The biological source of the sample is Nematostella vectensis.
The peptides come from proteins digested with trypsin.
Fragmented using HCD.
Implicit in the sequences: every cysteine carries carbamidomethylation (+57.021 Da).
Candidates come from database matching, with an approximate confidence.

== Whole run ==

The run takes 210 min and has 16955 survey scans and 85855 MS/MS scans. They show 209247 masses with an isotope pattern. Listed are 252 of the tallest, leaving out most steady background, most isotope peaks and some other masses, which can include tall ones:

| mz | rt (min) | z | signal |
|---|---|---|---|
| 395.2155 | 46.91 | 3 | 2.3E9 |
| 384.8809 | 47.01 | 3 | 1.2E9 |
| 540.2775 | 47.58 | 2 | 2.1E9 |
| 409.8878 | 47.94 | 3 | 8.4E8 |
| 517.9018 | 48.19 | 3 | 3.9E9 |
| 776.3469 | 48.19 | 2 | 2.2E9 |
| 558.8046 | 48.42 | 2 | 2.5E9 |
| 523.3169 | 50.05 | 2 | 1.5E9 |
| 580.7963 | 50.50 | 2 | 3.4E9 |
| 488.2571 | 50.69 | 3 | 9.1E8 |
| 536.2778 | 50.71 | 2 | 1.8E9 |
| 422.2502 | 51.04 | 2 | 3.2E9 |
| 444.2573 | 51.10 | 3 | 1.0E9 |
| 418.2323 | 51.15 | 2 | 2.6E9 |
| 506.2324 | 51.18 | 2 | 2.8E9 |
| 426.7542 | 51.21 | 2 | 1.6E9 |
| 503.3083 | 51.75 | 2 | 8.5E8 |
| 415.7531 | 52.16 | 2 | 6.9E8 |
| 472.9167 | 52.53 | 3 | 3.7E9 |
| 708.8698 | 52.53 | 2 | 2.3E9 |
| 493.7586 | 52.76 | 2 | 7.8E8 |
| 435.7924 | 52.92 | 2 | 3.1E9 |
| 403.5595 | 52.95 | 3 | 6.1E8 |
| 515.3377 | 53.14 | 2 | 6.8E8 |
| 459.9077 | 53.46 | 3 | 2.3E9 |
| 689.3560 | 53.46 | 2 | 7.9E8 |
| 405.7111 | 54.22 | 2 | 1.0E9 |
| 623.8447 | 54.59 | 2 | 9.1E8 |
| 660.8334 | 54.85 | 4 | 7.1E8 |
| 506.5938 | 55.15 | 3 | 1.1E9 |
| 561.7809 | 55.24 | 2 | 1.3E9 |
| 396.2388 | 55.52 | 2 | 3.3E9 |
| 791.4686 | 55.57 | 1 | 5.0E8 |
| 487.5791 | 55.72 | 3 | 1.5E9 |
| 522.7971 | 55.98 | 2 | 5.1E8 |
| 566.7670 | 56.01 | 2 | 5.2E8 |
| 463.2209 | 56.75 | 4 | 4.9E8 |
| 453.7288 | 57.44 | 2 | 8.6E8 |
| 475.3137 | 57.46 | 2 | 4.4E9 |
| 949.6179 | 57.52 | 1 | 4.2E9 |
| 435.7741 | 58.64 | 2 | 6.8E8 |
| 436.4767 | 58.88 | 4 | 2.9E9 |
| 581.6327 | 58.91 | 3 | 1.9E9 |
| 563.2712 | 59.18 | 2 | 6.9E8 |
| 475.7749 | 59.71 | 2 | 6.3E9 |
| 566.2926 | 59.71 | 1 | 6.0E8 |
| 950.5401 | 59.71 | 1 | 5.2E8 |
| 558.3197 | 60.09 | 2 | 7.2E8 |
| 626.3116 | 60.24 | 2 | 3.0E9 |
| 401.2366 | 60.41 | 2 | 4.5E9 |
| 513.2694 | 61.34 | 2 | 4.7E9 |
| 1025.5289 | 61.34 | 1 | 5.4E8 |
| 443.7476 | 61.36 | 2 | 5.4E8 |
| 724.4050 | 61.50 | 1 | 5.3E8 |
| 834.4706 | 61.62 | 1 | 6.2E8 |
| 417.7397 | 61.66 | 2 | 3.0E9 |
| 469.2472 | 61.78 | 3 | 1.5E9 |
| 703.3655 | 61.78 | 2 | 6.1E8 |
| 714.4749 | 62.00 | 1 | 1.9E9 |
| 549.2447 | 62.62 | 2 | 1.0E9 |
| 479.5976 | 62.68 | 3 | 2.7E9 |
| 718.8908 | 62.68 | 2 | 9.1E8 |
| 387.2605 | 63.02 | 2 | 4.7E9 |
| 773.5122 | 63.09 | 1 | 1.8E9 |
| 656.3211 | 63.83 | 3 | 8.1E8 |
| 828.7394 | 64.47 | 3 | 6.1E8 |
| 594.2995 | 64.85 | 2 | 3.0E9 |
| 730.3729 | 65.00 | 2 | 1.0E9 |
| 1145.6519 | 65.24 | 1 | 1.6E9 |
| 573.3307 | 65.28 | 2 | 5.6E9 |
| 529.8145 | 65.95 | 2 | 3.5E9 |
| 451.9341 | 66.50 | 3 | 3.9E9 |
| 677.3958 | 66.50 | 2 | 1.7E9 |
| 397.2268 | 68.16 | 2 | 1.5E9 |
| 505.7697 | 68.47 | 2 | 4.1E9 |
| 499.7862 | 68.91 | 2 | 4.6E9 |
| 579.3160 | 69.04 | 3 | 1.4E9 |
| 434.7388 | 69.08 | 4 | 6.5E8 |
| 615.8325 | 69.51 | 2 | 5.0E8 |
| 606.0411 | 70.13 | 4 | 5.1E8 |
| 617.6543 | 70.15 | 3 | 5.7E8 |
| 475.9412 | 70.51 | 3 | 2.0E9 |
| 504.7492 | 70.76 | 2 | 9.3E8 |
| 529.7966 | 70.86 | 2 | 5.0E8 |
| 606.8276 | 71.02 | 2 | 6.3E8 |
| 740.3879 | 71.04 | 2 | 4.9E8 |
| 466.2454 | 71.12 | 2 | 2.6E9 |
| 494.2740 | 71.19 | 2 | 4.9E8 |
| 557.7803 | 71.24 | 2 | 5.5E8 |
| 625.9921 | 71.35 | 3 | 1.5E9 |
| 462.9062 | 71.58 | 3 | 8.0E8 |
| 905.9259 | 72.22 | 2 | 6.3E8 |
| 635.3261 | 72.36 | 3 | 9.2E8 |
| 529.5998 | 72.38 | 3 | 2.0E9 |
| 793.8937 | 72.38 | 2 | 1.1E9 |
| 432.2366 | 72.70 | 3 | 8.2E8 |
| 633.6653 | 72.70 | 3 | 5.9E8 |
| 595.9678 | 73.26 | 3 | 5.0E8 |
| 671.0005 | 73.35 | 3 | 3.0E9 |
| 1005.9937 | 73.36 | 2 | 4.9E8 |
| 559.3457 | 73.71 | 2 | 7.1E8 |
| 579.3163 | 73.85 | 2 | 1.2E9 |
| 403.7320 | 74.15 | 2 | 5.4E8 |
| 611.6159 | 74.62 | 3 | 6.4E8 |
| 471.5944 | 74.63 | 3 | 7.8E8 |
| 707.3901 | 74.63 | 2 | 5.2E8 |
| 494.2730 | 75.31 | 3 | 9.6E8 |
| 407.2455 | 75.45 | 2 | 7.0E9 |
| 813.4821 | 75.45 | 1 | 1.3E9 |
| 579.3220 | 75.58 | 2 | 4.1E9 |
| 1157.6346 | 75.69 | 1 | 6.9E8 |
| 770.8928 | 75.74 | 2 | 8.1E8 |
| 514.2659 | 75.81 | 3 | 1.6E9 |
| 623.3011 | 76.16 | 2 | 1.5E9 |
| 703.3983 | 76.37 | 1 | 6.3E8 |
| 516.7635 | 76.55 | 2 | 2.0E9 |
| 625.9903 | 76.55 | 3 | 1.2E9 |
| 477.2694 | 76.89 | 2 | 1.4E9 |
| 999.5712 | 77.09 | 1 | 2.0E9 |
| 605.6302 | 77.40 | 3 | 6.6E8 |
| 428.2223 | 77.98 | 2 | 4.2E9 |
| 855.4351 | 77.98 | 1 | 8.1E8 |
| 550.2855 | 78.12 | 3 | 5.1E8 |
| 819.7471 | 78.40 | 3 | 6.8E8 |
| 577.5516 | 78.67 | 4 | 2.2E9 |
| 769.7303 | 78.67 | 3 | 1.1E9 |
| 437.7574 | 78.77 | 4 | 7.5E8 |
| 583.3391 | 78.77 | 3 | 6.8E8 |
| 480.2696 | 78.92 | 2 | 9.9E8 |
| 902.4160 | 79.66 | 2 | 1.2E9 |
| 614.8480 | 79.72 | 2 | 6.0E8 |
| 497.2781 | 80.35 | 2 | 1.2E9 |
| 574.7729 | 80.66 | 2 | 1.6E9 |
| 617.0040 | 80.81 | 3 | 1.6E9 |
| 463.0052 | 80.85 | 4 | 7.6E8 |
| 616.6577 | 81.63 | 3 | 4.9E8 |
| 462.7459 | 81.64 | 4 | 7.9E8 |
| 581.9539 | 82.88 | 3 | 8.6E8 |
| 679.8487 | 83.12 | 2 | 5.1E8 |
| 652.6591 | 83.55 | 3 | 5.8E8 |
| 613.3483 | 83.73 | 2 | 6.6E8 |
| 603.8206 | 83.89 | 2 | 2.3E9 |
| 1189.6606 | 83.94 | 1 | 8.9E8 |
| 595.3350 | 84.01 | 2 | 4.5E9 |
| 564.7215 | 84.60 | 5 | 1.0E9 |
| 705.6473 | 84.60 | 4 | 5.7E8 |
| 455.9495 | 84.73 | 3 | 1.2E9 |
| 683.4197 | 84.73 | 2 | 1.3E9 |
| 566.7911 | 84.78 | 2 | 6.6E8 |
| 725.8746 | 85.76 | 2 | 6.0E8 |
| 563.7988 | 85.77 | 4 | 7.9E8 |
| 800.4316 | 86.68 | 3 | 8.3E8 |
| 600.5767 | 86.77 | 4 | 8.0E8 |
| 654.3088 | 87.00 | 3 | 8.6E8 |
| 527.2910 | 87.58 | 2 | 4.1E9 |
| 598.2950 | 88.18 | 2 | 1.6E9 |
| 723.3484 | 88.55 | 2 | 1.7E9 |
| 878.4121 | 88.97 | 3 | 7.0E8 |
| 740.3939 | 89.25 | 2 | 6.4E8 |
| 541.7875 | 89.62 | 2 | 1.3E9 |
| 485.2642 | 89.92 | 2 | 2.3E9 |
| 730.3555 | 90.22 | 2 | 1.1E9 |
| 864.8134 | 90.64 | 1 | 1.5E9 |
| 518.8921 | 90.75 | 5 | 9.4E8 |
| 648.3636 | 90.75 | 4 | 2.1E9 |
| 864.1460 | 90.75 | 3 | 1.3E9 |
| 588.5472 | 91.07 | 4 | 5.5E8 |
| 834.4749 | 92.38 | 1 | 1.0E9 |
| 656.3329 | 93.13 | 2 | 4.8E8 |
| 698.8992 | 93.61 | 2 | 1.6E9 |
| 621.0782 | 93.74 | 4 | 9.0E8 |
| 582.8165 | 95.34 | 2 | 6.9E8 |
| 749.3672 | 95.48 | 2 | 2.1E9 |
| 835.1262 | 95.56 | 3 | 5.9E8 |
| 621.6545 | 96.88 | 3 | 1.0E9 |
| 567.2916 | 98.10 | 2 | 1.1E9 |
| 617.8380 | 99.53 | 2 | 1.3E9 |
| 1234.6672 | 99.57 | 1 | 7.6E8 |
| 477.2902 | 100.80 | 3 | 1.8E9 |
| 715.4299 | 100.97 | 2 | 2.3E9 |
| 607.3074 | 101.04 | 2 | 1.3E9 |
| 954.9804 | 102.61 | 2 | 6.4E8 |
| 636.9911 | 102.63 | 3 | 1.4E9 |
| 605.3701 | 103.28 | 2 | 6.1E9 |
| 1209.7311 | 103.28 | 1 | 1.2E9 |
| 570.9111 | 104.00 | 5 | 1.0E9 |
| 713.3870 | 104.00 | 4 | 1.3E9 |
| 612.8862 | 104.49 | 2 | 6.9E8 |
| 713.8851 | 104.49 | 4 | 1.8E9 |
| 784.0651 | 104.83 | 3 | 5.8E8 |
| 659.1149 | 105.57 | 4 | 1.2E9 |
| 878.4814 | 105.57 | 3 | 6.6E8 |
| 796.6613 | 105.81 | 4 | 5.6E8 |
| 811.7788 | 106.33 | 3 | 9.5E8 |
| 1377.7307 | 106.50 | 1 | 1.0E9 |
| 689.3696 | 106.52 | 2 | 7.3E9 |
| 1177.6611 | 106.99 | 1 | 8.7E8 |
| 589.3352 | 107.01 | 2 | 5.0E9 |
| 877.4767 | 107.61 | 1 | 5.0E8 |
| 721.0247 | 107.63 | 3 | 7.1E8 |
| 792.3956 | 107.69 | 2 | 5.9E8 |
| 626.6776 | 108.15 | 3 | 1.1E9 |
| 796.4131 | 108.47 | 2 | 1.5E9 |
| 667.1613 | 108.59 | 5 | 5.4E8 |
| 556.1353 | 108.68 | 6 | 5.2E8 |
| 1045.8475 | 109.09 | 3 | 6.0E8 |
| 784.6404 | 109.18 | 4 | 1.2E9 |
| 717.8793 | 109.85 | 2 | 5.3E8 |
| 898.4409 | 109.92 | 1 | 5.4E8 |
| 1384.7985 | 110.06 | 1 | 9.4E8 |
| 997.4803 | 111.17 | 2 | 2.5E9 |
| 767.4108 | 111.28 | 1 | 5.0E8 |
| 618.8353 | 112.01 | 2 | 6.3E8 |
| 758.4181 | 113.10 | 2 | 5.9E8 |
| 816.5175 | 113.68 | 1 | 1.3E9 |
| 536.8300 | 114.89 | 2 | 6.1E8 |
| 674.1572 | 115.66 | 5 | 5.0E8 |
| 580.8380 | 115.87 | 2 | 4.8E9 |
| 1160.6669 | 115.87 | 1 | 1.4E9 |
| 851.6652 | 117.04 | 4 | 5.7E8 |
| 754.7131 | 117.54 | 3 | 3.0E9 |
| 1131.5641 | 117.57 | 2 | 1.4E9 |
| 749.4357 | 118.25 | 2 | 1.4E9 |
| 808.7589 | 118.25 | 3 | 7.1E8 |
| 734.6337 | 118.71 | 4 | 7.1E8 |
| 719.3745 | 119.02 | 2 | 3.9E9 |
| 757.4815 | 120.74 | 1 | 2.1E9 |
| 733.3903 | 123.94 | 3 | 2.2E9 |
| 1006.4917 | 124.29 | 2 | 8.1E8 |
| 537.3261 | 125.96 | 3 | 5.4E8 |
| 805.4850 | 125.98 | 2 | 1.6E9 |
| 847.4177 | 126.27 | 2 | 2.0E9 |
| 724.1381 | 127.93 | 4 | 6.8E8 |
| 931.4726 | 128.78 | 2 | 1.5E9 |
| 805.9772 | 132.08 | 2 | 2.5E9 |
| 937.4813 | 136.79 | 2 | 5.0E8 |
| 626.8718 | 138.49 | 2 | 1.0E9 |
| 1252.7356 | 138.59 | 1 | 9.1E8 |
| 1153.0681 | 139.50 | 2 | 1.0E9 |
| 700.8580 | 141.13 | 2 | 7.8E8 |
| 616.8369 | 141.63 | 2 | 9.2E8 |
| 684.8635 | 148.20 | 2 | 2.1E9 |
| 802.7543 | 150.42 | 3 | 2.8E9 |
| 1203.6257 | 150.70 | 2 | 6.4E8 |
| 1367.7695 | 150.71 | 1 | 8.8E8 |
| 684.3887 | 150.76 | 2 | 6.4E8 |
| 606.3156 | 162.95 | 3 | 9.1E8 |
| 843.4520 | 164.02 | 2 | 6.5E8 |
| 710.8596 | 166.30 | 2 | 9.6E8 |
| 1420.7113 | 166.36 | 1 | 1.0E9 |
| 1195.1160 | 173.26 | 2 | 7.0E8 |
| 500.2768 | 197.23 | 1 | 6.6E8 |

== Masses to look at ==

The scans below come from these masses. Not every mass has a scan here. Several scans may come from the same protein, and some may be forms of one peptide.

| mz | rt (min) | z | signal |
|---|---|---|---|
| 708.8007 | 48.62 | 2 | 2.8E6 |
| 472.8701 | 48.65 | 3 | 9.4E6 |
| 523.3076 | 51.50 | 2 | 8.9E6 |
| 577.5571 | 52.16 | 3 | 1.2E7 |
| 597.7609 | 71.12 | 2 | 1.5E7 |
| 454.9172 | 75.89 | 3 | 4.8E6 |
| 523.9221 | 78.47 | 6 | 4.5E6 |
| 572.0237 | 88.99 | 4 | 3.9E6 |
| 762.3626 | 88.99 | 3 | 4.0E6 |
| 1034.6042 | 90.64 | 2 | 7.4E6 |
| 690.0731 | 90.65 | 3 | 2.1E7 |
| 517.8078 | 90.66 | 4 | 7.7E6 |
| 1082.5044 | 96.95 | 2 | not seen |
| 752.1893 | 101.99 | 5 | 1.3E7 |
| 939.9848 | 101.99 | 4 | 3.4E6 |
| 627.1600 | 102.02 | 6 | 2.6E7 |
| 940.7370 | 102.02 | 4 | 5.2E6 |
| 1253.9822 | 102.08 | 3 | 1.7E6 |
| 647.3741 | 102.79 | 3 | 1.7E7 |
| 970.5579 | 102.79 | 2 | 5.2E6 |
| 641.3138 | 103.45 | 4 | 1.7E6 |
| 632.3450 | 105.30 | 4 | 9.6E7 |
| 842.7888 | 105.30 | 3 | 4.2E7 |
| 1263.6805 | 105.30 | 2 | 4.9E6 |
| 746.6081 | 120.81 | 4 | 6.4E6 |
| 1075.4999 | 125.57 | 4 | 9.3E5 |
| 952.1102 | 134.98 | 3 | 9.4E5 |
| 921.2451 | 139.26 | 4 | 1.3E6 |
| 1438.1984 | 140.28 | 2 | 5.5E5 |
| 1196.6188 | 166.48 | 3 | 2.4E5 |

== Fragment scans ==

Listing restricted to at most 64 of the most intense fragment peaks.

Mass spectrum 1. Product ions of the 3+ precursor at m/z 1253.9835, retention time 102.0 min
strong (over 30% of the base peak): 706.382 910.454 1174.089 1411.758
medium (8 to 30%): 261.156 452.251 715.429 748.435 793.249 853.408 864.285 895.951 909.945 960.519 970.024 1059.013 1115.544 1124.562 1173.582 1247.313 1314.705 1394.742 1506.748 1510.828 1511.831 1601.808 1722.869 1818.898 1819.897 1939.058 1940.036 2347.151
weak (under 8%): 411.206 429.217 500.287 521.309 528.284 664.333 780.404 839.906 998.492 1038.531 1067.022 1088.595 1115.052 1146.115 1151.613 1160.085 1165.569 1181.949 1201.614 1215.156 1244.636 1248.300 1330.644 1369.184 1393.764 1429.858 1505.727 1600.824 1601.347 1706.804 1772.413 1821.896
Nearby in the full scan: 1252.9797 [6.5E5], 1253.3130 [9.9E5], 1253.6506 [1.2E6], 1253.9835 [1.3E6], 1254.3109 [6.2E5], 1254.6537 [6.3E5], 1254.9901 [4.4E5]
Labelled peaks: 261.156 y2; 429.217 internal-IPMS; 452.251 internal-PPEK; 521.309 y4; 528.284 internal-PMSIV; 664.333 internal-PPEKPD; 706.382 y13(2+); 748.435 y7; 853.408 b15(2+); 909.945 b16(2+); 910.454 b16(2+) iso1; 960.519 y9; 970.024 y18(2+); 1115.052 b20-H2O(2+); 1173.582 b21(2+); 1174.089 b21(2+) iso1; 1247.313 parent-NH3(3+); 1314.705 y12; 1330.644 b12; 1394.742 y13-NH3; 1411.758 y13; 1510.828 y14; 1511.831 y14 iso1; 1818.898 b16; 1819.897 b16 iso1
Suggested sequence: TIVGSVSEFCLHHTHIPMSIVPPEKPDGLGFINK with an M+3 precursor - fairly high, 90%
Protein: UspA domain-containing protein (NEMVEDRAFT_v1g240837, A7RUT2)

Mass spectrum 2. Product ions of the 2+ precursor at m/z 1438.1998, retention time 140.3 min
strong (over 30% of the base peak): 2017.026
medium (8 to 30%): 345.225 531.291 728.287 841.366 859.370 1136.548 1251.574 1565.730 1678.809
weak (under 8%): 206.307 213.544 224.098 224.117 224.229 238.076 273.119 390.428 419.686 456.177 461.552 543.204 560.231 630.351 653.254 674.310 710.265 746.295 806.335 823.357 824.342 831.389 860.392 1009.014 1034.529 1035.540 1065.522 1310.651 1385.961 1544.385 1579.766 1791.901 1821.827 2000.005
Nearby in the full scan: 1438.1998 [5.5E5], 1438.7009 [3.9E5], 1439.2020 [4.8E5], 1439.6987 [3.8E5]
Labelled peaks: 273.119 internal-SQG; 345.225 y3; 456.177 b5-H2O; 531.291 y5; 543.204 b6-H2O; 630.351 y6; 728.287 b8-H2O; 746.295 b8; 831.389 y15-NH3(2+); 841.366 b9-H2O; 859.370 b9; 1009.014 y18(2+); 1065.522 y9; 1136.548 y10; 1251.574 y11; 1310.651 b13; 1565.730 y14; 1678.809 y15; 1791.901 y16; 2000.005 y18-NH3; 2017.026 y18
Suggested sequence: EGTDASQGIPQLISNIDACQFVADAVR - low, 40%

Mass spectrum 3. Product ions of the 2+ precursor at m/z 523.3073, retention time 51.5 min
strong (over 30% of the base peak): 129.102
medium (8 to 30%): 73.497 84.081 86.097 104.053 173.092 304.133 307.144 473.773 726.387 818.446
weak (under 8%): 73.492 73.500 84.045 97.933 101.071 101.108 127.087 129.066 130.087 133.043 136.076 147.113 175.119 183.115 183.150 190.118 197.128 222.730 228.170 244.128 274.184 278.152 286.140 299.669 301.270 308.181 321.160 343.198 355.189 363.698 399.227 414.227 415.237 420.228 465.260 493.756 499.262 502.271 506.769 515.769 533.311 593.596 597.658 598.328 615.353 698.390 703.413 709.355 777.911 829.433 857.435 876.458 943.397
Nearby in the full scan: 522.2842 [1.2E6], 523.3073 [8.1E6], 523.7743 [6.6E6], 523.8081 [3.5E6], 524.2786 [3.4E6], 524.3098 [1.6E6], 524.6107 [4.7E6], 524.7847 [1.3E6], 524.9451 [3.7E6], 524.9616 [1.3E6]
Labelled peaks: 84.081 immonium K-NH3; 86.097 immonium L/I; 101.108 immonium K; 129.102 y1-H2O; 130.087 y1-NH3; 133.043 immonium C(cam); 147.113 y1; 228.170 b2; 286.140 internal-DGI; 307.144 y2; 343.198 b3; 399.227 internal-DGIL; 420.228 y3; 465.260 y8-NH3(2+); 473.773 y8(2+); 533.311 y4; 703.413 y6; 818.446 y7
Suggested sequence: VKDGILLCK - high, 99%
Protein: Uncharacterized protein (NEMVEDRAFT_v1g167354, A7S7E1)

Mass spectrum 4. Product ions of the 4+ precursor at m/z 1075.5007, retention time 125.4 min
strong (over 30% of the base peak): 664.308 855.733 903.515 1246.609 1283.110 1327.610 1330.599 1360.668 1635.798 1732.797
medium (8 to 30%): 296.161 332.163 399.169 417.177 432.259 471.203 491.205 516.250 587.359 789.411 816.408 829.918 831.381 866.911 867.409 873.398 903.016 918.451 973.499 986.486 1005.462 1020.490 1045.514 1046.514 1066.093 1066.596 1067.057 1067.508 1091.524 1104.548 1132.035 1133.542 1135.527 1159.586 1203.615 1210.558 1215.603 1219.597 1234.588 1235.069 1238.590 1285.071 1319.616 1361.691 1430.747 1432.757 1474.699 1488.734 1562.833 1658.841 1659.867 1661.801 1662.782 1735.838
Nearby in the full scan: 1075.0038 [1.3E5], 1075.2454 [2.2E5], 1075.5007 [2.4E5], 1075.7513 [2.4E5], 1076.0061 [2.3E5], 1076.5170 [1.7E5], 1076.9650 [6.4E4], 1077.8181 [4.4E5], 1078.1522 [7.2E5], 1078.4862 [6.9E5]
Labelled peaks: 296.161 internal-PPT; 332.163 internal-PYA; 664.308 y10(2+); 831.381 b15(2+); 855.733 y21(3+); 866.911 b16(2+); 867.409 b16(2+) iso1; 986.486 y7; 1005.462 y16(2+); 1135.527 y18(2+); 1215.603 b11; 1234.588 y20(2+); 1283.110 y21(2+); 1327.610 y10; 1330.599 b12; 1474.699 y11; 1732.797 b16
Suggested sequence: GNDEVFVVHAFDPYAAPPTPYPYGFAFPEDWEQHMKK with an M+2 precursor - fairly high, 90%
Protein: UspA domain-containing protein (NEMVEDRAFT_v1g240837, A7RUT2)

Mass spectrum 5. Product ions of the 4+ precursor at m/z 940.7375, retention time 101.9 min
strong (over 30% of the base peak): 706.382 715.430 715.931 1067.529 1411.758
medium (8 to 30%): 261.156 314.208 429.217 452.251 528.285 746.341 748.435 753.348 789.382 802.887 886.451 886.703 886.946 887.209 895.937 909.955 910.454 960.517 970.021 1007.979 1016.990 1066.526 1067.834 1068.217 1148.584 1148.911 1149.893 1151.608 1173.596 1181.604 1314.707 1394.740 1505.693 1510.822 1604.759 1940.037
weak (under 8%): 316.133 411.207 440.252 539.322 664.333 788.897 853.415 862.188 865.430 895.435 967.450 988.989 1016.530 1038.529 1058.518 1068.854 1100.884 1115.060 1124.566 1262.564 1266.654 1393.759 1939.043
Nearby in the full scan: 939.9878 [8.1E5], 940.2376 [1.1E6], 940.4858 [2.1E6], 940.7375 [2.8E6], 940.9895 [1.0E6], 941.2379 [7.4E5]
Labelled peaks: 261.156 y2; 314.208 b3; 316.133 internal-PMS; 429.217 internal-IPMS; 440.252 b5-H2O; 452.251 internal-PPEK; 528.285 internal-PMSIV; 539.322 b6-H2O; 664.333 internal-PPEKPD; 706.382 y13(2+); 748.435 y7; 853.415 b15(2+); 886.451 y32(4+); 886.703 y32(4+) iso1; 886.946 y32(4+) iso2; 909.955 b16(2+); 910.454 b16(2+) iso1; 960.517 y9; 970.021 y18(2+); 1038.529 y27(3+); 1058.518 b19-H2O(2+); 1067.529 b19(2+); 1115.060 b20-H2O(2+); 1148.584 y31(3+); 1148.911 y31(3+) iso1; 1173.596 b21(2+); 1181.604 y32(3+); 1314.707 y12; 1393.759 y13-H2O; 1394.740 y13-NH3; 1411.758 y13; 1510.822 y14; 1939.043 y18; 1940.037 y18 iso1
Suggested sequence: TIVGSVSEFCLHHTHIPMSIVPPEKPDGLGFINK with an M+3 precursor - fairly high, 90%
Protein: UspA domain-containing protein (NEMVEDRAFT_v1g240837, A7RUT2)

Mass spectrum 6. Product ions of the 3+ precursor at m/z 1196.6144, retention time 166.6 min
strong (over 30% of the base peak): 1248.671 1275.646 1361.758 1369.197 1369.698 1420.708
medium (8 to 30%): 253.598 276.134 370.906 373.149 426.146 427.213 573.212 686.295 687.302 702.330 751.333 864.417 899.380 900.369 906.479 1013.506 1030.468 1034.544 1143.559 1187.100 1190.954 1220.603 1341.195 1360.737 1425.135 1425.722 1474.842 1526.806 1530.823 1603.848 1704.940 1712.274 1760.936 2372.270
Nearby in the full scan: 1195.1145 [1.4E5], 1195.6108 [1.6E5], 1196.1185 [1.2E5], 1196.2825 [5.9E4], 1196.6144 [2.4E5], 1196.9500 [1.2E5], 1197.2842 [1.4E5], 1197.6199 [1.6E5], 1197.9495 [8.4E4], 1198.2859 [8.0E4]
Labelled peaks: 276.134 b2; 373.149 b3-NH3; 751.333 y5; 864.417 y6; 1013.506 y17(2+); 1034.544 y8; 1220.603 b22(2+); 1248.671 y10; 1275.646 y22-NH3(2+); 1361.758 y11; 1369.197 y24(2+); 1369.698 y24(2+) iso1; 1425.722 y25(2+); 1603.848 y13
Suggested sequence: QFNFSLIGIQGQDIHEGVQNLTLGLIWQMMR with an M+1 precursor - fairly high, 85%
Protein: Uncharacterized protein (NEMVEDRAFT_v1g167354, A7S7E1)

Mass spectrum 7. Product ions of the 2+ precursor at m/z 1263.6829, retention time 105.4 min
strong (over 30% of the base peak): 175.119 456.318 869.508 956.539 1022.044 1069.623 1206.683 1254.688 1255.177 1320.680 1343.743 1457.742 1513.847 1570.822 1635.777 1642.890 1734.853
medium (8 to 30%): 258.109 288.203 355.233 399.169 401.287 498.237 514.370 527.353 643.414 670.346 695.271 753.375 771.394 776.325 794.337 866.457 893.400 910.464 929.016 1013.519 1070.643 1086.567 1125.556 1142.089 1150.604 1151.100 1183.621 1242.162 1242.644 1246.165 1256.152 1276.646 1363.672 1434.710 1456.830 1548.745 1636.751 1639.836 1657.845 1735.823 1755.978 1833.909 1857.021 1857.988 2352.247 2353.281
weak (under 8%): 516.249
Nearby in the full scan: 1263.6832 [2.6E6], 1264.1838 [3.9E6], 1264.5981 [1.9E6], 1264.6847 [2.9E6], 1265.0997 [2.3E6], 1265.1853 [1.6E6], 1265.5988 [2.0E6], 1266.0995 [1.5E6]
Labelled peaks: 175.119 y1; 258.109 internal-QE; 288.203 y2; 355.233 b3; 401.287 y3; 514.370 y4; 643.414 y5; 670.346 b6; 753.375 b7-H2O; 771.394 b7; 866.457 b8-H2O; 869.508 y7; 929.016 y16(2+); 956.539 y8; 1013.519 b9; 1022.044 y18(2+); 1069.623 y9; 1086.567 y19(2+); 1142.089 y20-NH3(2+); 1150.604 y20(2+); 1151.100 y20(2+) iso1; 1183.621 b11; 1206.683 y10; 1254.688 parent-H2O(2+); 1255.177 parent-NH3(2+); 1320.680 b12; 1343.743 y11; 1456.830 y12; 1457.742 b13; 1513.847 y13; 1570.822 b14; 1639.836 b15-H2O; 1642.890 y14; 1657.845 b15; 1755.978 y15; 1857.021 y16; 2352.247 b21
Suggested sequence: LLQEGETIEGLHHLSPEELLLR - high, 99%
Protein: Uncharacterized protein (NEMVEDRAFT_v1g167354, A7S7E1)

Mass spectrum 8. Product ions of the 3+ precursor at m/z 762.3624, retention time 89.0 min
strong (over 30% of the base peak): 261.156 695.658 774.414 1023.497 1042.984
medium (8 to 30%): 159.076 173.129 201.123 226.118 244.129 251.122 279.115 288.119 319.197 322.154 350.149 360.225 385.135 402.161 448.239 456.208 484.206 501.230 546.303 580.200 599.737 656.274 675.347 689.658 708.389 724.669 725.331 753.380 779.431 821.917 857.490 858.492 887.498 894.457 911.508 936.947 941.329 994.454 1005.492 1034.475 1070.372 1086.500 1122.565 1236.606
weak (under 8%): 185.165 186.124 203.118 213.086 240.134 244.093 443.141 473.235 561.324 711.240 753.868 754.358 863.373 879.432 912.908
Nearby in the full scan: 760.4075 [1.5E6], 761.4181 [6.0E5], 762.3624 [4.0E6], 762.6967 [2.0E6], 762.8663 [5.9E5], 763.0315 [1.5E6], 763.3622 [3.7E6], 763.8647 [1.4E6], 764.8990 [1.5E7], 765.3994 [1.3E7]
Labelled peaks: 173.129 a2; 201.123 b2; 244.129 y2-NH3; 261.156 y2; 360.225 y3; 443.141 internal-PDDD; 546.303 y4; 580.200 internal-PDDDH; 675.347 y5; 695.658 y17(3+); 711.240 internal-PDDDHM; 724.669 y18(3+); 753.380 y12(2+); 774.414 y6; 821.917 y13(2+); 879.432 y14(2+); 887.498 y7; 936.947 y15(2+); 994.454 y16(2+); 1034.475 y17-NH3(2+); 1042.984 y17(2+); 1086.500 y18(2+)
Suggested sequence: LSPDDDHMTEEKIVEWVNK - high, 99%
Protein: Uncharacterized protein (NEMVEDRAFT_v1g167354, A7S7E1)

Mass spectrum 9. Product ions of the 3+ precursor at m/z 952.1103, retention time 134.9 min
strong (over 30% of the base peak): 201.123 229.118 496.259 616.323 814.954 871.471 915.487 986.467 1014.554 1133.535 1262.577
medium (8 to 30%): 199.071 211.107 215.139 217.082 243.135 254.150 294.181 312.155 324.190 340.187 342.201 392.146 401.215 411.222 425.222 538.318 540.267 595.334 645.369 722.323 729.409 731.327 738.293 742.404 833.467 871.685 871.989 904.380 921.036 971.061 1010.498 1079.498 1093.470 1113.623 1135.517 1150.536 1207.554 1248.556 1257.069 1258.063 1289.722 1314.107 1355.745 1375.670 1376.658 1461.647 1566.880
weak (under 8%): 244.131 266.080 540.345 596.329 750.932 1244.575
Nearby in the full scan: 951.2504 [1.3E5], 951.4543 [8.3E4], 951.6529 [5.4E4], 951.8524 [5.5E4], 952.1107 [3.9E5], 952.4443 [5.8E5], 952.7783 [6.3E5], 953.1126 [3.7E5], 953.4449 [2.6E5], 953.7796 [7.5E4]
Labelled peaks: 199.071 internal-SE-H2O; 201.123 a2; 211.107 b2-H2O; 215.139 internal-TI; 217.082 internal-SE; 229.118 b2; 243.135 internal-IE; 244.131 internal-DK; 294.181 y2; 324.190 b3-H2O; 342.201 b3; 392.146 internal-EFD; 411.222 b4-H2O; 425.222 y3; 496.259 y4; 540.267 b5-H2O; 595.334 y5; 731.327 b13-H2O(2+); 742.404 y6; 986.467 y8; 1079.498 b9; 1133.535 y9; 1207.554 b10; 1244.575 y10-H2O; 1248.556 y21-NH3(2+); 1257.069 y21(2+); 1262.577 y10; 1375.670 y11; 1461.647 b13-H2O
Suggested sequence: EVISEYDKDQNGTIEFDEFVAMFK - high, 99%
Protein: Uncharacterized protein (NEMVEDRAFT_v1g167354, A7S7E1)

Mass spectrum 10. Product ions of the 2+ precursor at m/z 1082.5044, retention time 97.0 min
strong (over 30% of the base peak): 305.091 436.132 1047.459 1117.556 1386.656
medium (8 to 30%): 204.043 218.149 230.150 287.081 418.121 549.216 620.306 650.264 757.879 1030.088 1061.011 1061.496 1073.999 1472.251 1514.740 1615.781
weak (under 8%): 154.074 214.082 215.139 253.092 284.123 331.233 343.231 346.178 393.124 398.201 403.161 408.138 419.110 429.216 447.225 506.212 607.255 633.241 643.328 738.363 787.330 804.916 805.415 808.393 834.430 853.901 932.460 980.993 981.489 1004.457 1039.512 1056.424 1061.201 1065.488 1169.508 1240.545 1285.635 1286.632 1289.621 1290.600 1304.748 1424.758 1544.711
Labelled peaks: 204.043 b1; 215.139 internal-LT; 218.149 y2; 230.150 internal-TK; 284.123 internal-PGE; 287.081 b2-H2O; 305.091 b2; 331.233 y3; 343.231 internal-LTK; 346.178 internal-TML; 398.201 internal-KPGD; 403.161 internal-ICE; 408.138 a3; 418.121 b3-H2O; 436.132 b3; 447.225 internal-TMLT; 549.216 b4; 620.306 y5; 650.264 b5; 757.879 y14(2+); 808.393 y15(2+); 834.430 y7; 980.993 y18(2+); 1047.459 b9; 1073.999 parent-NH3(2+); 1117.556 y10; 1386.656 y13; 1514.740 y14; 1544.711 b14; 1615.781 y15
Suggested sequence: (carb)-CTMLTKPGDPGETICEIAK - fairly high, 90%
Protein: UspA domain-containing protein (NEMVEDRAFT_v1g240837, A7RUT2)

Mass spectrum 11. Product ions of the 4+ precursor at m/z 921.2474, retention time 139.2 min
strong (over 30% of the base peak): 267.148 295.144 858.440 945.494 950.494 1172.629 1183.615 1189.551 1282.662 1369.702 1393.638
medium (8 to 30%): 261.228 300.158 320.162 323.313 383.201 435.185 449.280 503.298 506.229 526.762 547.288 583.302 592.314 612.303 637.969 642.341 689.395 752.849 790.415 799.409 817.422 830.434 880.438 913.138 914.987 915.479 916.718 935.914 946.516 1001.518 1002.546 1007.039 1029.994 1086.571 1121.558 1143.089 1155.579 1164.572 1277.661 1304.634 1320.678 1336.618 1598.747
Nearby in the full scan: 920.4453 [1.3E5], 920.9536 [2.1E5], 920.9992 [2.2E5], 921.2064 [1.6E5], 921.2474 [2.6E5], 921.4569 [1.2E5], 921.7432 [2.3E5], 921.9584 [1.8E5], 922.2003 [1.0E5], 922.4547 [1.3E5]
Labelled peaks: 526.762 b9-H2O(2+); 583.302 b10-H2O(2+); 592.314 b10(2+); 790.415 b14-NH3(2+); 858.440 y17(2+); 914.987 y18(2+); 945.494 y10; 950.494 y19(2+); 1002.546 b19-H2O(2+); 1007.039 y20(2+); 1143.089 y23(2+); 1155.579 y12-NH3; 1172.629 y12; 1183.615 b10; 1282.662 b11
Suggested sequence: VFTIHENQTLVINSALAIGCNLVNIGAGDLAEGKK with an M+2 precursor - fairly high, 85%
Protein: Uncharacterized protein (NEMVEDRAFT_v1g167354, A7S7E1)

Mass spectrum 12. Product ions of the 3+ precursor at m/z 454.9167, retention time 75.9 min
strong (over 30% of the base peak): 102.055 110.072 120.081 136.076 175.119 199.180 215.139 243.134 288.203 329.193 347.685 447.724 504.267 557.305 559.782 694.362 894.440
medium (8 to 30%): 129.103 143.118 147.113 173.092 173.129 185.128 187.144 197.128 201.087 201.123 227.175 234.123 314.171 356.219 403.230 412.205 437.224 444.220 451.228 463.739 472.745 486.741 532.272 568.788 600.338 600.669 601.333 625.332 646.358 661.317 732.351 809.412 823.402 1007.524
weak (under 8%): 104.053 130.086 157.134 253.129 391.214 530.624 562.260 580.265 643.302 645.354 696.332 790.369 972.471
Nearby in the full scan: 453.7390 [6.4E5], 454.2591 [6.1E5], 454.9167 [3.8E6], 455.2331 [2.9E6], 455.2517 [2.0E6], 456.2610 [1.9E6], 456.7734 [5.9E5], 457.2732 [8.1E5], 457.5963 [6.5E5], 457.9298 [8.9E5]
Labelled peaks: 102.055 immonium E; 110.072 immonium H; 157.134 internal-LA-CO; 173.092 internal-AE-CO; 175.119 y1; 185.128 internal-LA; 199.180 a2; 201.087 internal-AE; 215.139 internal-LE-CO; 227.175 b2; 243.134 internal-LE; 314.171 internal-ELA; 329.193 y3; 347.685 y6(2+); 356.219 b3; 412.205 y7(2+); 444.220 y4; 447.724 y8(2+); 451.228 internal-LAEH; 504.267 y9(2+); 557.305 y5; 559.782 y10-H2O(2+); 568.788 y10(2+); 625.332 y11(2+); 694.362 y6; 823.402 y7; 894.440 y8; 1007.524 y9
Suggested sequence: ILELAEHLDGPR - high, 99%
Protein: CN hydrolase domain-containing protein (NEMVEDRAFT_v1g199437, A7RMU0)

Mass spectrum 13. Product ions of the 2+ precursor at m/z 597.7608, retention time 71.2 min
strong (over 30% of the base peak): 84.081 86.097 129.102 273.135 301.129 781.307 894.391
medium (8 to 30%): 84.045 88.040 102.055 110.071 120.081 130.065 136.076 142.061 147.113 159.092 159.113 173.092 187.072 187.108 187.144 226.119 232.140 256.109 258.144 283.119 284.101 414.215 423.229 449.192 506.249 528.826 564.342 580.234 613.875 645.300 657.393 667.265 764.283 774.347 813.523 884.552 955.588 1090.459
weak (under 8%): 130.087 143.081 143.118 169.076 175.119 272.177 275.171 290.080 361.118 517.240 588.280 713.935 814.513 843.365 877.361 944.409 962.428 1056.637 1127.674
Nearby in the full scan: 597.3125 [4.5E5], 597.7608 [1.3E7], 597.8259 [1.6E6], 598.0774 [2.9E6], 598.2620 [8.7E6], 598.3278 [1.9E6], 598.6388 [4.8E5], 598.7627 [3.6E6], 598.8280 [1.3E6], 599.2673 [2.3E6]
Labelled peaks: 86.097 immonium L/I; 159.092 immonium W; 175.119 y1; 232.140 y2; 273.135 a2; 283.119 b2-H2O; 284.101 b2-NH3; 301.129 b2; 414.215 b3; 449.192 y4; 580.234 y5; 667.265 y6; 764.283 y7-NH3; 781.307 y7; 877.361 y8-NH3; 894.391 y8
Suggested sequence: NWINSMGCGR - high, 99%
Protein: Uncharacterized protein (NEMVEDRAFT_v1g167354, A7S7E1)

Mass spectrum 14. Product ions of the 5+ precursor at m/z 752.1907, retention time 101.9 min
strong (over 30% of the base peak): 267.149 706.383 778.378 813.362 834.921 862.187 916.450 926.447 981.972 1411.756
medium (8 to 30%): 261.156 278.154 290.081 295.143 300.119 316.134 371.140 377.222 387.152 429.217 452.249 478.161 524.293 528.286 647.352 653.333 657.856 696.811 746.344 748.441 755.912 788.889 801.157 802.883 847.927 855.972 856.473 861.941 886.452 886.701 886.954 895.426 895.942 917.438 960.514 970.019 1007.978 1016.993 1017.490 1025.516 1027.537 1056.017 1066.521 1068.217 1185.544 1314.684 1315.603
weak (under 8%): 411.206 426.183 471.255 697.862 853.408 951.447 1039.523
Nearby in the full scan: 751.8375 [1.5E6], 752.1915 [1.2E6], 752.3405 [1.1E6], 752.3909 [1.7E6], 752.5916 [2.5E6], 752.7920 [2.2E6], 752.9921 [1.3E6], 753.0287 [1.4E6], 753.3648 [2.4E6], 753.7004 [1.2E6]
Labelled peaks: 261.156 y2; 316.134 internal-PMS; 429.217 internal-IPMS; 452.249 internal-PPEK; 471.255 y13(3+); 528.286 internal-PMSIV; 657.856 y12(2+); 697.862 y13-NH3(2+); 706.383 y13(2+); 748.441 y7; 755.912 y14(2+); 853.408 b15(2+); 855.972 y16(2+); 856.473 y16(2+) iso1; 960.514 y9; 970.019 y18(2+); 1411.756 y13
Suggested sequence: TIVGSVSEFCLHHTHIPMSIVPPEKPDGLGFINK - fairly high, 90%
Protein: UspA domain-containing protein (NEMVEDRAFT_v1g240837, A7RUT2)

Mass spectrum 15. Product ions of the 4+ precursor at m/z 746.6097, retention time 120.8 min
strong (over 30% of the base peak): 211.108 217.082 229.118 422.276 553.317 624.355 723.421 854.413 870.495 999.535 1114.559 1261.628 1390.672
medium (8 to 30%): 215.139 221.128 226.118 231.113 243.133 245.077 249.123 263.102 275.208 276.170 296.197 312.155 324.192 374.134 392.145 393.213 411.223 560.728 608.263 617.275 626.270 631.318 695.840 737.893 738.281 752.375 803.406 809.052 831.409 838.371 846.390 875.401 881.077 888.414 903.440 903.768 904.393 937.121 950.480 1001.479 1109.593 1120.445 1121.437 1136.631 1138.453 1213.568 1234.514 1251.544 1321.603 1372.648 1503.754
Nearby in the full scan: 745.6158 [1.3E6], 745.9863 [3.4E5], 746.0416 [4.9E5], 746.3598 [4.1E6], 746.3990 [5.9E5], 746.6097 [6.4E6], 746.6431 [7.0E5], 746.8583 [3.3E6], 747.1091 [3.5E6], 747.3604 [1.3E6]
Labelled peaks: 211.108 b2-H2O; 215.139 internal-TI; 217.082 internal-SE; 229.118 b2; 243.133 internal-IE; 245.077 internal-DE; 263.102 internal-FD; 275.208 y2; 276.170 internal-FK; 324.192 b3-H2O; 374.134 internal-EFD-H2O; 392.145 internal-EFD; 411.223 b4-H2O; 422.276 y3; 553.317 y4; 624.355 y5; 631.318 y10(2+); 695.840 y11(2+); 723.421 y6; 752.375 y12(2+); 831.409 y14(2+); 870.495 y7; 999.535 y8; 1114.559 y9; 1213.568 y20(2+); 1261.628 y10; 1321.603 y22(2+); 1390.672 y11; 1503.754 y12
Suggested sequence: EVISEYDKDQN(deam)GTIEFDEFVAMFKK - low, 45%; alternatively EVISEYDKDQNGTIEFDEFVAMFKK with an M+1 precursor - low, 40%
A deamidated peptide is hard to tell from a heavier isotope of the unmodified one.
Protein: Uncharacterized protein (NEMVEDRAFT_v1g167354, A7S7E1)

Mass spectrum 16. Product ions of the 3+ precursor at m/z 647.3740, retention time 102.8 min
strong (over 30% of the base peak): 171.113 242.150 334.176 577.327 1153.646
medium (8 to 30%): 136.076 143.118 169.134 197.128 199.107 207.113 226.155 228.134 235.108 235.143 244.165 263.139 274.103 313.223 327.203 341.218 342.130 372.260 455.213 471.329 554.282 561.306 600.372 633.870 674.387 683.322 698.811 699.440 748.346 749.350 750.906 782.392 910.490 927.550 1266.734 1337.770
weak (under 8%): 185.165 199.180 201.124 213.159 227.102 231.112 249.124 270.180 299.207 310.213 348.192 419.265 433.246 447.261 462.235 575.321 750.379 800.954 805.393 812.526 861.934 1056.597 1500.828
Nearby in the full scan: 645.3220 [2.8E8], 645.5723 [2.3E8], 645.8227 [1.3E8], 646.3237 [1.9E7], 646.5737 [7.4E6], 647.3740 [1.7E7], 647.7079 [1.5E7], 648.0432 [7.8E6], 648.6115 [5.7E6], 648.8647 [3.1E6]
Labelled peaks: 136.076 immonium Y; 143.118 a2; 171.113 b2; 185.165 internal-LV-CO; 199.107 internal-PE-CO; 207.113 internal-YA-CO; 213.159 internal-LV; 226.155 y2-H2O; 227.102 internal-PE; 228.134 internal-GAV; 235.108 internal-YA; 235.143 internal-VY-CO; 242.150 b3; 244.165 y2; 263.139 internal-VY; 270.180 internal-AVV; 313.223 a4; 327.203 internal-GAVV; 334.176 internal-VYA; 341.218 b4; 342.130 internal-PED; 348.192 internal-YAL; 372.260 y3; 433.246 internal-AVVY; 447.261 internal-VYAL; 455.213 internal-LPED; 471.329 y4; 554.282 internal-PEDLV; 577.327 y10(2+); 600.372 y5; 633.870 y11(2+); 674.387 b7; 683.322 internal-PEDLVE; 699.440 y6; 812.526 y7; 927.550 y8; 1056.597 y9; 1153.646 y10; 1266.734 y11; 1337.770 y12; 1500.828 y13
Suggested sequence: IGAVVYALPEDLVEVKPK - high, 99%
Protein: Uncharacterized protein (NEMVEDRAFT_v1g167354, A7S7E1)

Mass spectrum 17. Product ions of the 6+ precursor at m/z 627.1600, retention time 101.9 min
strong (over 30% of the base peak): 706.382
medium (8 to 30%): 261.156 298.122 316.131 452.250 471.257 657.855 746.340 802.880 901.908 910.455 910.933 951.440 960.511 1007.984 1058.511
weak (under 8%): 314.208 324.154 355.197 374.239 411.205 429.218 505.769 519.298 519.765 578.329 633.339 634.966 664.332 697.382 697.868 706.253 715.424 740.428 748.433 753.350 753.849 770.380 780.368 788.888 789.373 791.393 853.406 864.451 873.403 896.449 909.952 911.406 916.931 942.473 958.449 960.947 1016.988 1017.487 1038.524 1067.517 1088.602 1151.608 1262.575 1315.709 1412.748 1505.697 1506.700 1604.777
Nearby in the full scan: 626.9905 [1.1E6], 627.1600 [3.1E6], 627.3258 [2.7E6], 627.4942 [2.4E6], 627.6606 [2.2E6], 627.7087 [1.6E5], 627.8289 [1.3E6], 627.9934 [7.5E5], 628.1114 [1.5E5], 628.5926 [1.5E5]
Labelled peaks: 261.156 y2; 298.122 internal-PMS-H2O; 314.208 b3; 316.131 internal-PMS; 324.154 internal-PPE; 355.197 internal-PEK; 374.239 y3; 429.218 internal-IPMS; 452.250 internal-PPEK; 471.257 y13(3+); 578.329 y5; 657.855 y12(2+); 664.332 internal-PPEKPD; 697.382 y13-H2O(2+); 697.868 y13-NH3(2+); 706.382 y13(2+); 748.433 y7; 853.406 b15(2+); 909.952 b16(2+); 910.455 b16(2+) iso1; 960.511 y9; 1038.524 y27(3+); 1058.511 b19-H2O(2+); 1067.517 b19(2+); 1088.602 y10
Suggested sequence: TIVGSVSEFCLHHTHIPMSIVPPEKPDGLGFINK with an M+1 precursor - fairly high, 90%
Protein: UspA domain-containing protein (NEMVEDRAFT_v1g240837, A7RUT2)

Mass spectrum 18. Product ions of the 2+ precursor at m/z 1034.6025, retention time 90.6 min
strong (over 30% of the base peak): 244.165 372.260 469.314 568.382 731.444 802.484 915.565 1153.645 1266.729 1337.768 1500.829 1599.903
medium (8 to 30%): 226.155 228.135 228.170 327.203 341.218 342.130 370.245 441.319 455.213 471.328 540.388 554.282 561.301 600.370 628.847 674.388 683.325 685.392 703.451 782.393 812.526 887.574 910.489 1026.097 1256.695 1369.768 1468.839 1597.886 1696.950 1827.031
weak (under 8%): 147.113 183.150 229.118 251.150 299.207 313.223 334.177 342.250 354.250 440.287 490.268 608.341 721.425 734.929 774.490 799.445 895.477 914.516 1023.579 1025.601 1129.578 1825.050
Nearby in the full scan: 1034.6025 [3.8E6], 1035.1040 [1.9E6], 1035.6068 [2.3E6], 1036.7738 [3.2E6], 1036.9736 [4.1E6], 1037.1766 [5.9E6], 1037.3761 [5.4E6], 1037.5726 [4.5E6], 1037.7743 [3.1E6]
Compared with scan 16, this peptide measures about 128.09 Da heavier. Recurring here: that scan's y3, y4, y5, y7, y10, y11, y12 and y13. Shifted by that mass: that scan's b2 to 299.207 (b3 here), b3 to 370.245 (b4 here), b4 to 469.314 (b5 here), b7 to 802.484 (b8 here).
Labelled peaks: 147.113 y1; 226.155 y2-H2O; 228.135 internal-GAV; 228.170 internal-VK; 229.118 internal-DL; 244.165 y2; 299.207 b3; 327.203 internal-GAVV; 334.177 internal-VYA; 341.218 internal-IGAV; 342.130 internal-PED; 342.250 a4; 354.250 y3-H2O; 370.245 b4; 372.260 y3; 441.319 a5; 455.213 internal-LPED; 469.314 b5; 471.328 y4; 540.388 a6; 554.282 internal-PEDLV; 568.382 b6; 600.370 y5; 628.847 b12(2+); 683.325 internal-PEDLVE; 685.392 b13(2+); 703.451 a7; 731.444 b7; 734.929 b14(2+); 774.490 a8; 799.445 b15(2+); 802.484 b8; 812.526 y7; 887.574 a9; 915.565 b9; 1025.601 parent-H2O(2+); 1026.097 parent-NH3(2+); 1153.645 y10; 1256.695 b12; 1266.729 y11; 1337.768 y12; 1369.768 b13; 1468.839 b14; 1500.829 y13; 1597.886 b15; 1599.903 y14; 1696.950 b16; 1825.050 b17; 1827.031 y17
Suggested sequence: KIGAVVYALPEDLVEVKPK - high, 99%
Protein: Uncharacterized protein (NEMVEDRAFT_v1g167354, A7S7E1)

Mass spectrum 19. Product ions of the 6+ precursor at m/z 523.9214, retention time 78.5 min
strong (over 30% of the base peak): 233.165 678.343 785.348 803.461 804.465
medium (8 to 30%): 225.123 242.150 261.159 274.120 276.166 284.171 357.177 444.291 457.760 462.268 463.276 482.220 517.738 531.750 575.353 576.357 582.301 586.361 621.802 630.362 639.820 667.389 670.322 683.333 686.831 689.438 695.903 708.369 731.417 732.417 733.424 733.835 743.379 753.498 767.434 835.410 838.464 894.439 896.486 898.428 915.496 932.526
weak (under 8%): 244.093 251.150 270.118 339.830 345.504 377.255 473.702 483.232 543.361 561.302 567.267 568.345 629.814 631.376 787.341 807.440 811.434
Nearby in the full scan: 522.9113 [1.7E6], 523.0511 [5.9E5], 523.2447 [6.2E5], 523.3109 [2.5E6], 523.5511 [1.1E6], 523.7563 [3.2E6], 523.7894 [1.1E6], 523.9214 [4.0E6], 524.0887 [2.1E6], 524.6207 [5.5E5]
Labelled peaks: 284.171 y2; 473.702 b8-NH3(2+); 482.220 b8(2+); 531.750 b9(2+); 567.267 b10(2+); 629.814 y11(2+); 686.831 y12(2+); 733.835 b13(2+); 743.379 y13(2+)
Suggested sequence: HSHSKEEQVAFADWINSSLKEDESVHK with an M+1 precursor - fairly high, 90%
Protein: Uncharacterized protein (NEMVEDRAFT_v1g167354, A7S7E1)

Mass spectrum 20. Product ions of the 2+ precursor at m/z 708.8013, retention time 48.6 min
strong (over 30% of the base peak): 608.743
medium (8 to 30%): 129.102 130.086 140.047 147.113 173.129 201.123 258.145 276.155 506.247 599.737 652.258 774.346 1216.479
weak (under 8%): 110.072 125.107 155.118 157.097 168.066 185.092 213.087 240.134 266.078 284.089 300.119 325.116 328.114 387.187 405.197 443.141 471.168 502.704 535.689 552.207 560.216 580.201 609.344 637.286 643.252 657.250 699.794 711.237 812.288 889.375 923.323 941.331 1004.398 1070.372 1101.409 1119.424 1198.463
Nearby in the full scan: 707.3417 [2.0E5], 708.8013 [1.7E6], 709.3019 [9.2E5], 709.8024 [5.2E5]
Relative to scan 8, this peptide measures about 868.48 Da lighter. Shared peaks include scan 8's b2. Moved by the same mass, divided by the ion's charge: that scan's y15(2+) to 502.704 (y8(2+) here), y16(2+) to 560.216 (y9(2+) here), y17(2+) to 608.743 (y10(2+) here), y18(2+) to 652.258 (y11(2+) here).
Labelled peaks: 110.072 immonium H; 129.102 y1-H2O; 130.086 y1-NH3; 147.113 y1; 157.097 internal-SP-CO; 173.129 a2; 185.092 internal-SP; 201.123 b2; 213.087 internal-PD; 258.145 y2-H2O; 276.155 y2; 300.119 internal-SPD; 328.114 internal-PDD; 387.187 y3-H2O; 405.197 y3; 443.141 internal-PDDD; 502.704 y8(2+); 506.247 y4; 560.216 y9(2+); 580.201 internal-PDDDH; 599.737 y10-H2O(2+); 608.743 y10(2+); 637.286 y5; 643.252 b6; 652.258 y11(2+); 699.794 parent-H2O(2+); 711.237 internal-PDDDHM; 774.346 y6; 889.375 y7; 1004.398 y8; 1101.409 y9-H2O; 1119.424 y9; 1198.463 y10-H2O; 1216.479 y10
Suggested sequence: LSPDDDHMTEEK - high, 99%
Protein: Uncharacterized protein (NEMVEDRAFT_v1g167354, A7S7E1)

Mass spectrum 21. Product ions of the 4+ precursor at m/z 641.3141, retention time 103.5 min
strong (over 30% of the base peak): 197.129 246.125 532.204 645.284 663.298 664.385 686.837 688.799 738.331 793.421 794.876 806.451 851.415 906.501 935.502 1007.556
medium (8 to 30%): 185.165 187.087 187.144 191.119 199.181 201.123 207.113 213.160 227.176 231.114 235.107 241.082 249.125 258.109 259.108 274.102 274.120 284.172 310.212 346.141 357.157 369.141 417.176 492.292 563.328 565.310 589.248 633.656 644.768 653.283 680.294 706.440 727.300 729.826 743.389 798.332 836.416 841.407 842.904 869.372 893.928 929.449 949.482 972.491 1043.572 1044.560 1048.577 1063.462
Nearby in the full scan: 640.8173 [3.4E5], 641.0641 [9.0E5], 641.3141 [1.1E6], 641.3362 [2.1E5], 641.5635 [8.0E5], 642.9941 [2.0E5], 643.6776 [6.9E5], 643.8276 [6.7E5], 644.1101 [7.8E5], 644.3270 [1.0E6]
Labelled peaks: 241.082 b2-H2O; 284.172 y2; 369.141 b3-H2O; 686.837 y12(2+); 743.389 y13(2+); 836.416 y14(2+); 851.415 b15-NH3(2+); 893.928 y15(2+); 929.449 y16(2+)
Suggested sequence: EEQVAFADWINSSLKEDESVHK with an M+1 precursor - fairly high, 85%
Protein: Uncharacterized protein (NEMVEDRAFT_v1g167354, A7S7E1)

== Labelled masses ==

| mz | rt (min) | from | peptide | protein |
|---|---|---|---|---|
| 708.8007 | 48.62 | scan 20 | LSPDDDHMTEEK | Uncharacterized protein (A7S7E1) |
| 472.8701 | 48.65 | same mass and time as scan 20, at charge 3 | LSPDDDHMTEEK | Uncharacterized protein (A7S7E1) |
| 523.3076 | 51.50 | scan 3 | VKDGILLCK | Uncharacterized protein (A7S7E1) |
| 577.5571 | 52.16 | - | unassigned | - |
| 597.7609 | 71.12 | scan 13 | NWINSMGCGR | Uncharacterized protein (A7S7E1) |
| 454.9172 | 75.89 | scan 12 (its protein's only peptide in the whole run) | ILELAEHLDGPR | CN hydrolase domain-containing protein (A7RMU0) (rests on one peptide) |
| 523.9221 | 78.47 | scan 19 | HSHSKEEQVAFADWINSSLKEDESVHK with an M+1 precursor | Uncharacterized protein (A7S7E1) |
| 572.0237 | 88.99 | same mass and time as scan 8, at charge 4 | LSPDDDHMTEEKIVEWVNK | Uncharacterized protein (A7S7E1) |
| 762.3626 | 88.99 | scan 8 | LSPDDDHMTEEKIVEWVNK | Uncharacterized protein (A7S7E1) |
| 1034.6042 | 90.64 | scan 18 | KIGAVVYALPEDLVEVKPK | Uncharacterized protein (A7S7E1) |
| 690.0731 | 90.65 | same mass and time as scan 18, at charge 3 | KIGAVVYALPEDLVEVKPK | Uncharacterized protein (A7S7E1) |
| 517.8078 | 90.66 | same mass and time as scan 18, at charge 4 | KIGAVVYALPEDLVEVKPK | Uncharacterized protein (A7S7E1) |
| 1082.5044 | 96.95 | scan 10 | (carb)-CTMLTKPGDPGETICEIAK | UspA domain-containing protein (A7RUT2) |
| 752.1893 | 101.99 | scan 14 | TIVGSVSEFCLHHTHIPMSIVPPEKPDGLGFINK | UspA domain-containing protein (A7RUT2) |
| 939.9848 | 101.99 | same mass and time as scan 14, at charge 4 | TIVGSVSEFCLHHTHIPMSIVPPEKPDGLGFINK | UspA domain-containing protein (A7RUT2) |
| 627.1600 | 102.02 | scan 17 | TIVGSVSEFCLHHTHIPMSIVPPEKPDGLGFINK with an M+1 precursor | UspA domain-containing protein (A7RUT2) |
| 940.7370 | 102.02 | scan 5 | TIVGSVSEFCLHHTHIPMSIVPPEKPDGLGFINK with an M+3 precursor | UspA domain-containing protein (A7RUT2) |
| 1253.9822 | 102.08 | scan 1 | TIVGSVSEFCLHHTHIPMSIVPPEKPDGLGFINK with an M+3 precursor | UspA domain-containing protein (A7RUT2) |
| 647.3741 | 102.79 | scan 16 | IGAVVYALPEDLVEVKPK | Uncharacterized protein (A7S7E1) |
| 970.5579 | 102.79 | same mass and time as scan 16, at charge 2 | IGAVVYALPEDLVEVKPK | Uncharacterized protein (A7S7E1) |
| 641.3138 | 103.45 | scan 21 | EEQVAFADWINSSLKEDESVHK with an M+1 precursor | Uncharacterized protein (A7S7E1) |
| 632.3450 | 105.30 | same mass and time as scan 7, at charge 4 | LLQEGETIEGLHHLSPEELLLR | Uncharacterized protein (A7S7E1) |
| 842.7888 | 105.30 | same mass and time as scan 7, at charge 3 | LLQEGETIEGLHHLSPEELLLR | Uncharacterized protein (A7S7E1) |
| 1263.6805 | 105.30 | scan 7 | LLQEGETIEGLHHLSPEELLLR | Uncharacterized protein (A7S7E1) |
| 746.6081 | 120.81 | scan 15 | EVISEYDKDQN(deam)GTIEFDEFVAMFKK (uncertain) | Uncharacterized protein (A7S7E1) |
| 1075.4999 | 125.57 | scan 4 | GNDEVFVVHAFDPYAAPPTPYPYGFAFPEDWEQHMKK with an M+2 precursor | UspA domain-containing protein (A7RUT2) |
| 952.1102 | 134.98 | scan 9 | EVISEYDKDQNGTIEFDEFVAMFK | Uncharacterized protein (A7S7E1) |
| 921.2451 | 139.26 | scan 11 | VFTIHENQTLVINSALAIGCNLVNIGAGDLAEGKK with an M+2 precursor | Uncharacterized protein (A7S7E1) |
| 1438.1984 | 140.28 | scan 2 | EGTDASQGIPQLISNIDACQFVADAVR (only a guess) | - |
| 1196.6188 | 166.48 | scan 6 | QFNFSLIGIQGQDIHEGVQNLTLGLIWQMMR with an M+1 precursor | Uncharacterized protein (A7S7E1) |

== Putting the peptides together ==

- Scans 1, 4, 5, 10, 14 and 17: 3 peptides of UspA domain-containing protein (NEMVEDRAFT_v1g240837, A7RUT2). These scans cover residues 36-72, 95-113 and 133-166 of its 166 residues.
- Scans 3, 6, 7, 8, 9, 11, 13, 15, 16, 18, 19, 20 and 21: 13 peptides of Uncharacterized protein (NEMVEDRAFT_v1g167354, A7S7E1). These scans cover residues 57-81, 117-143, 160-168, 190-224, 254-275, 415-424, 487-517, 527-545 and 613-631 of its 656 residues.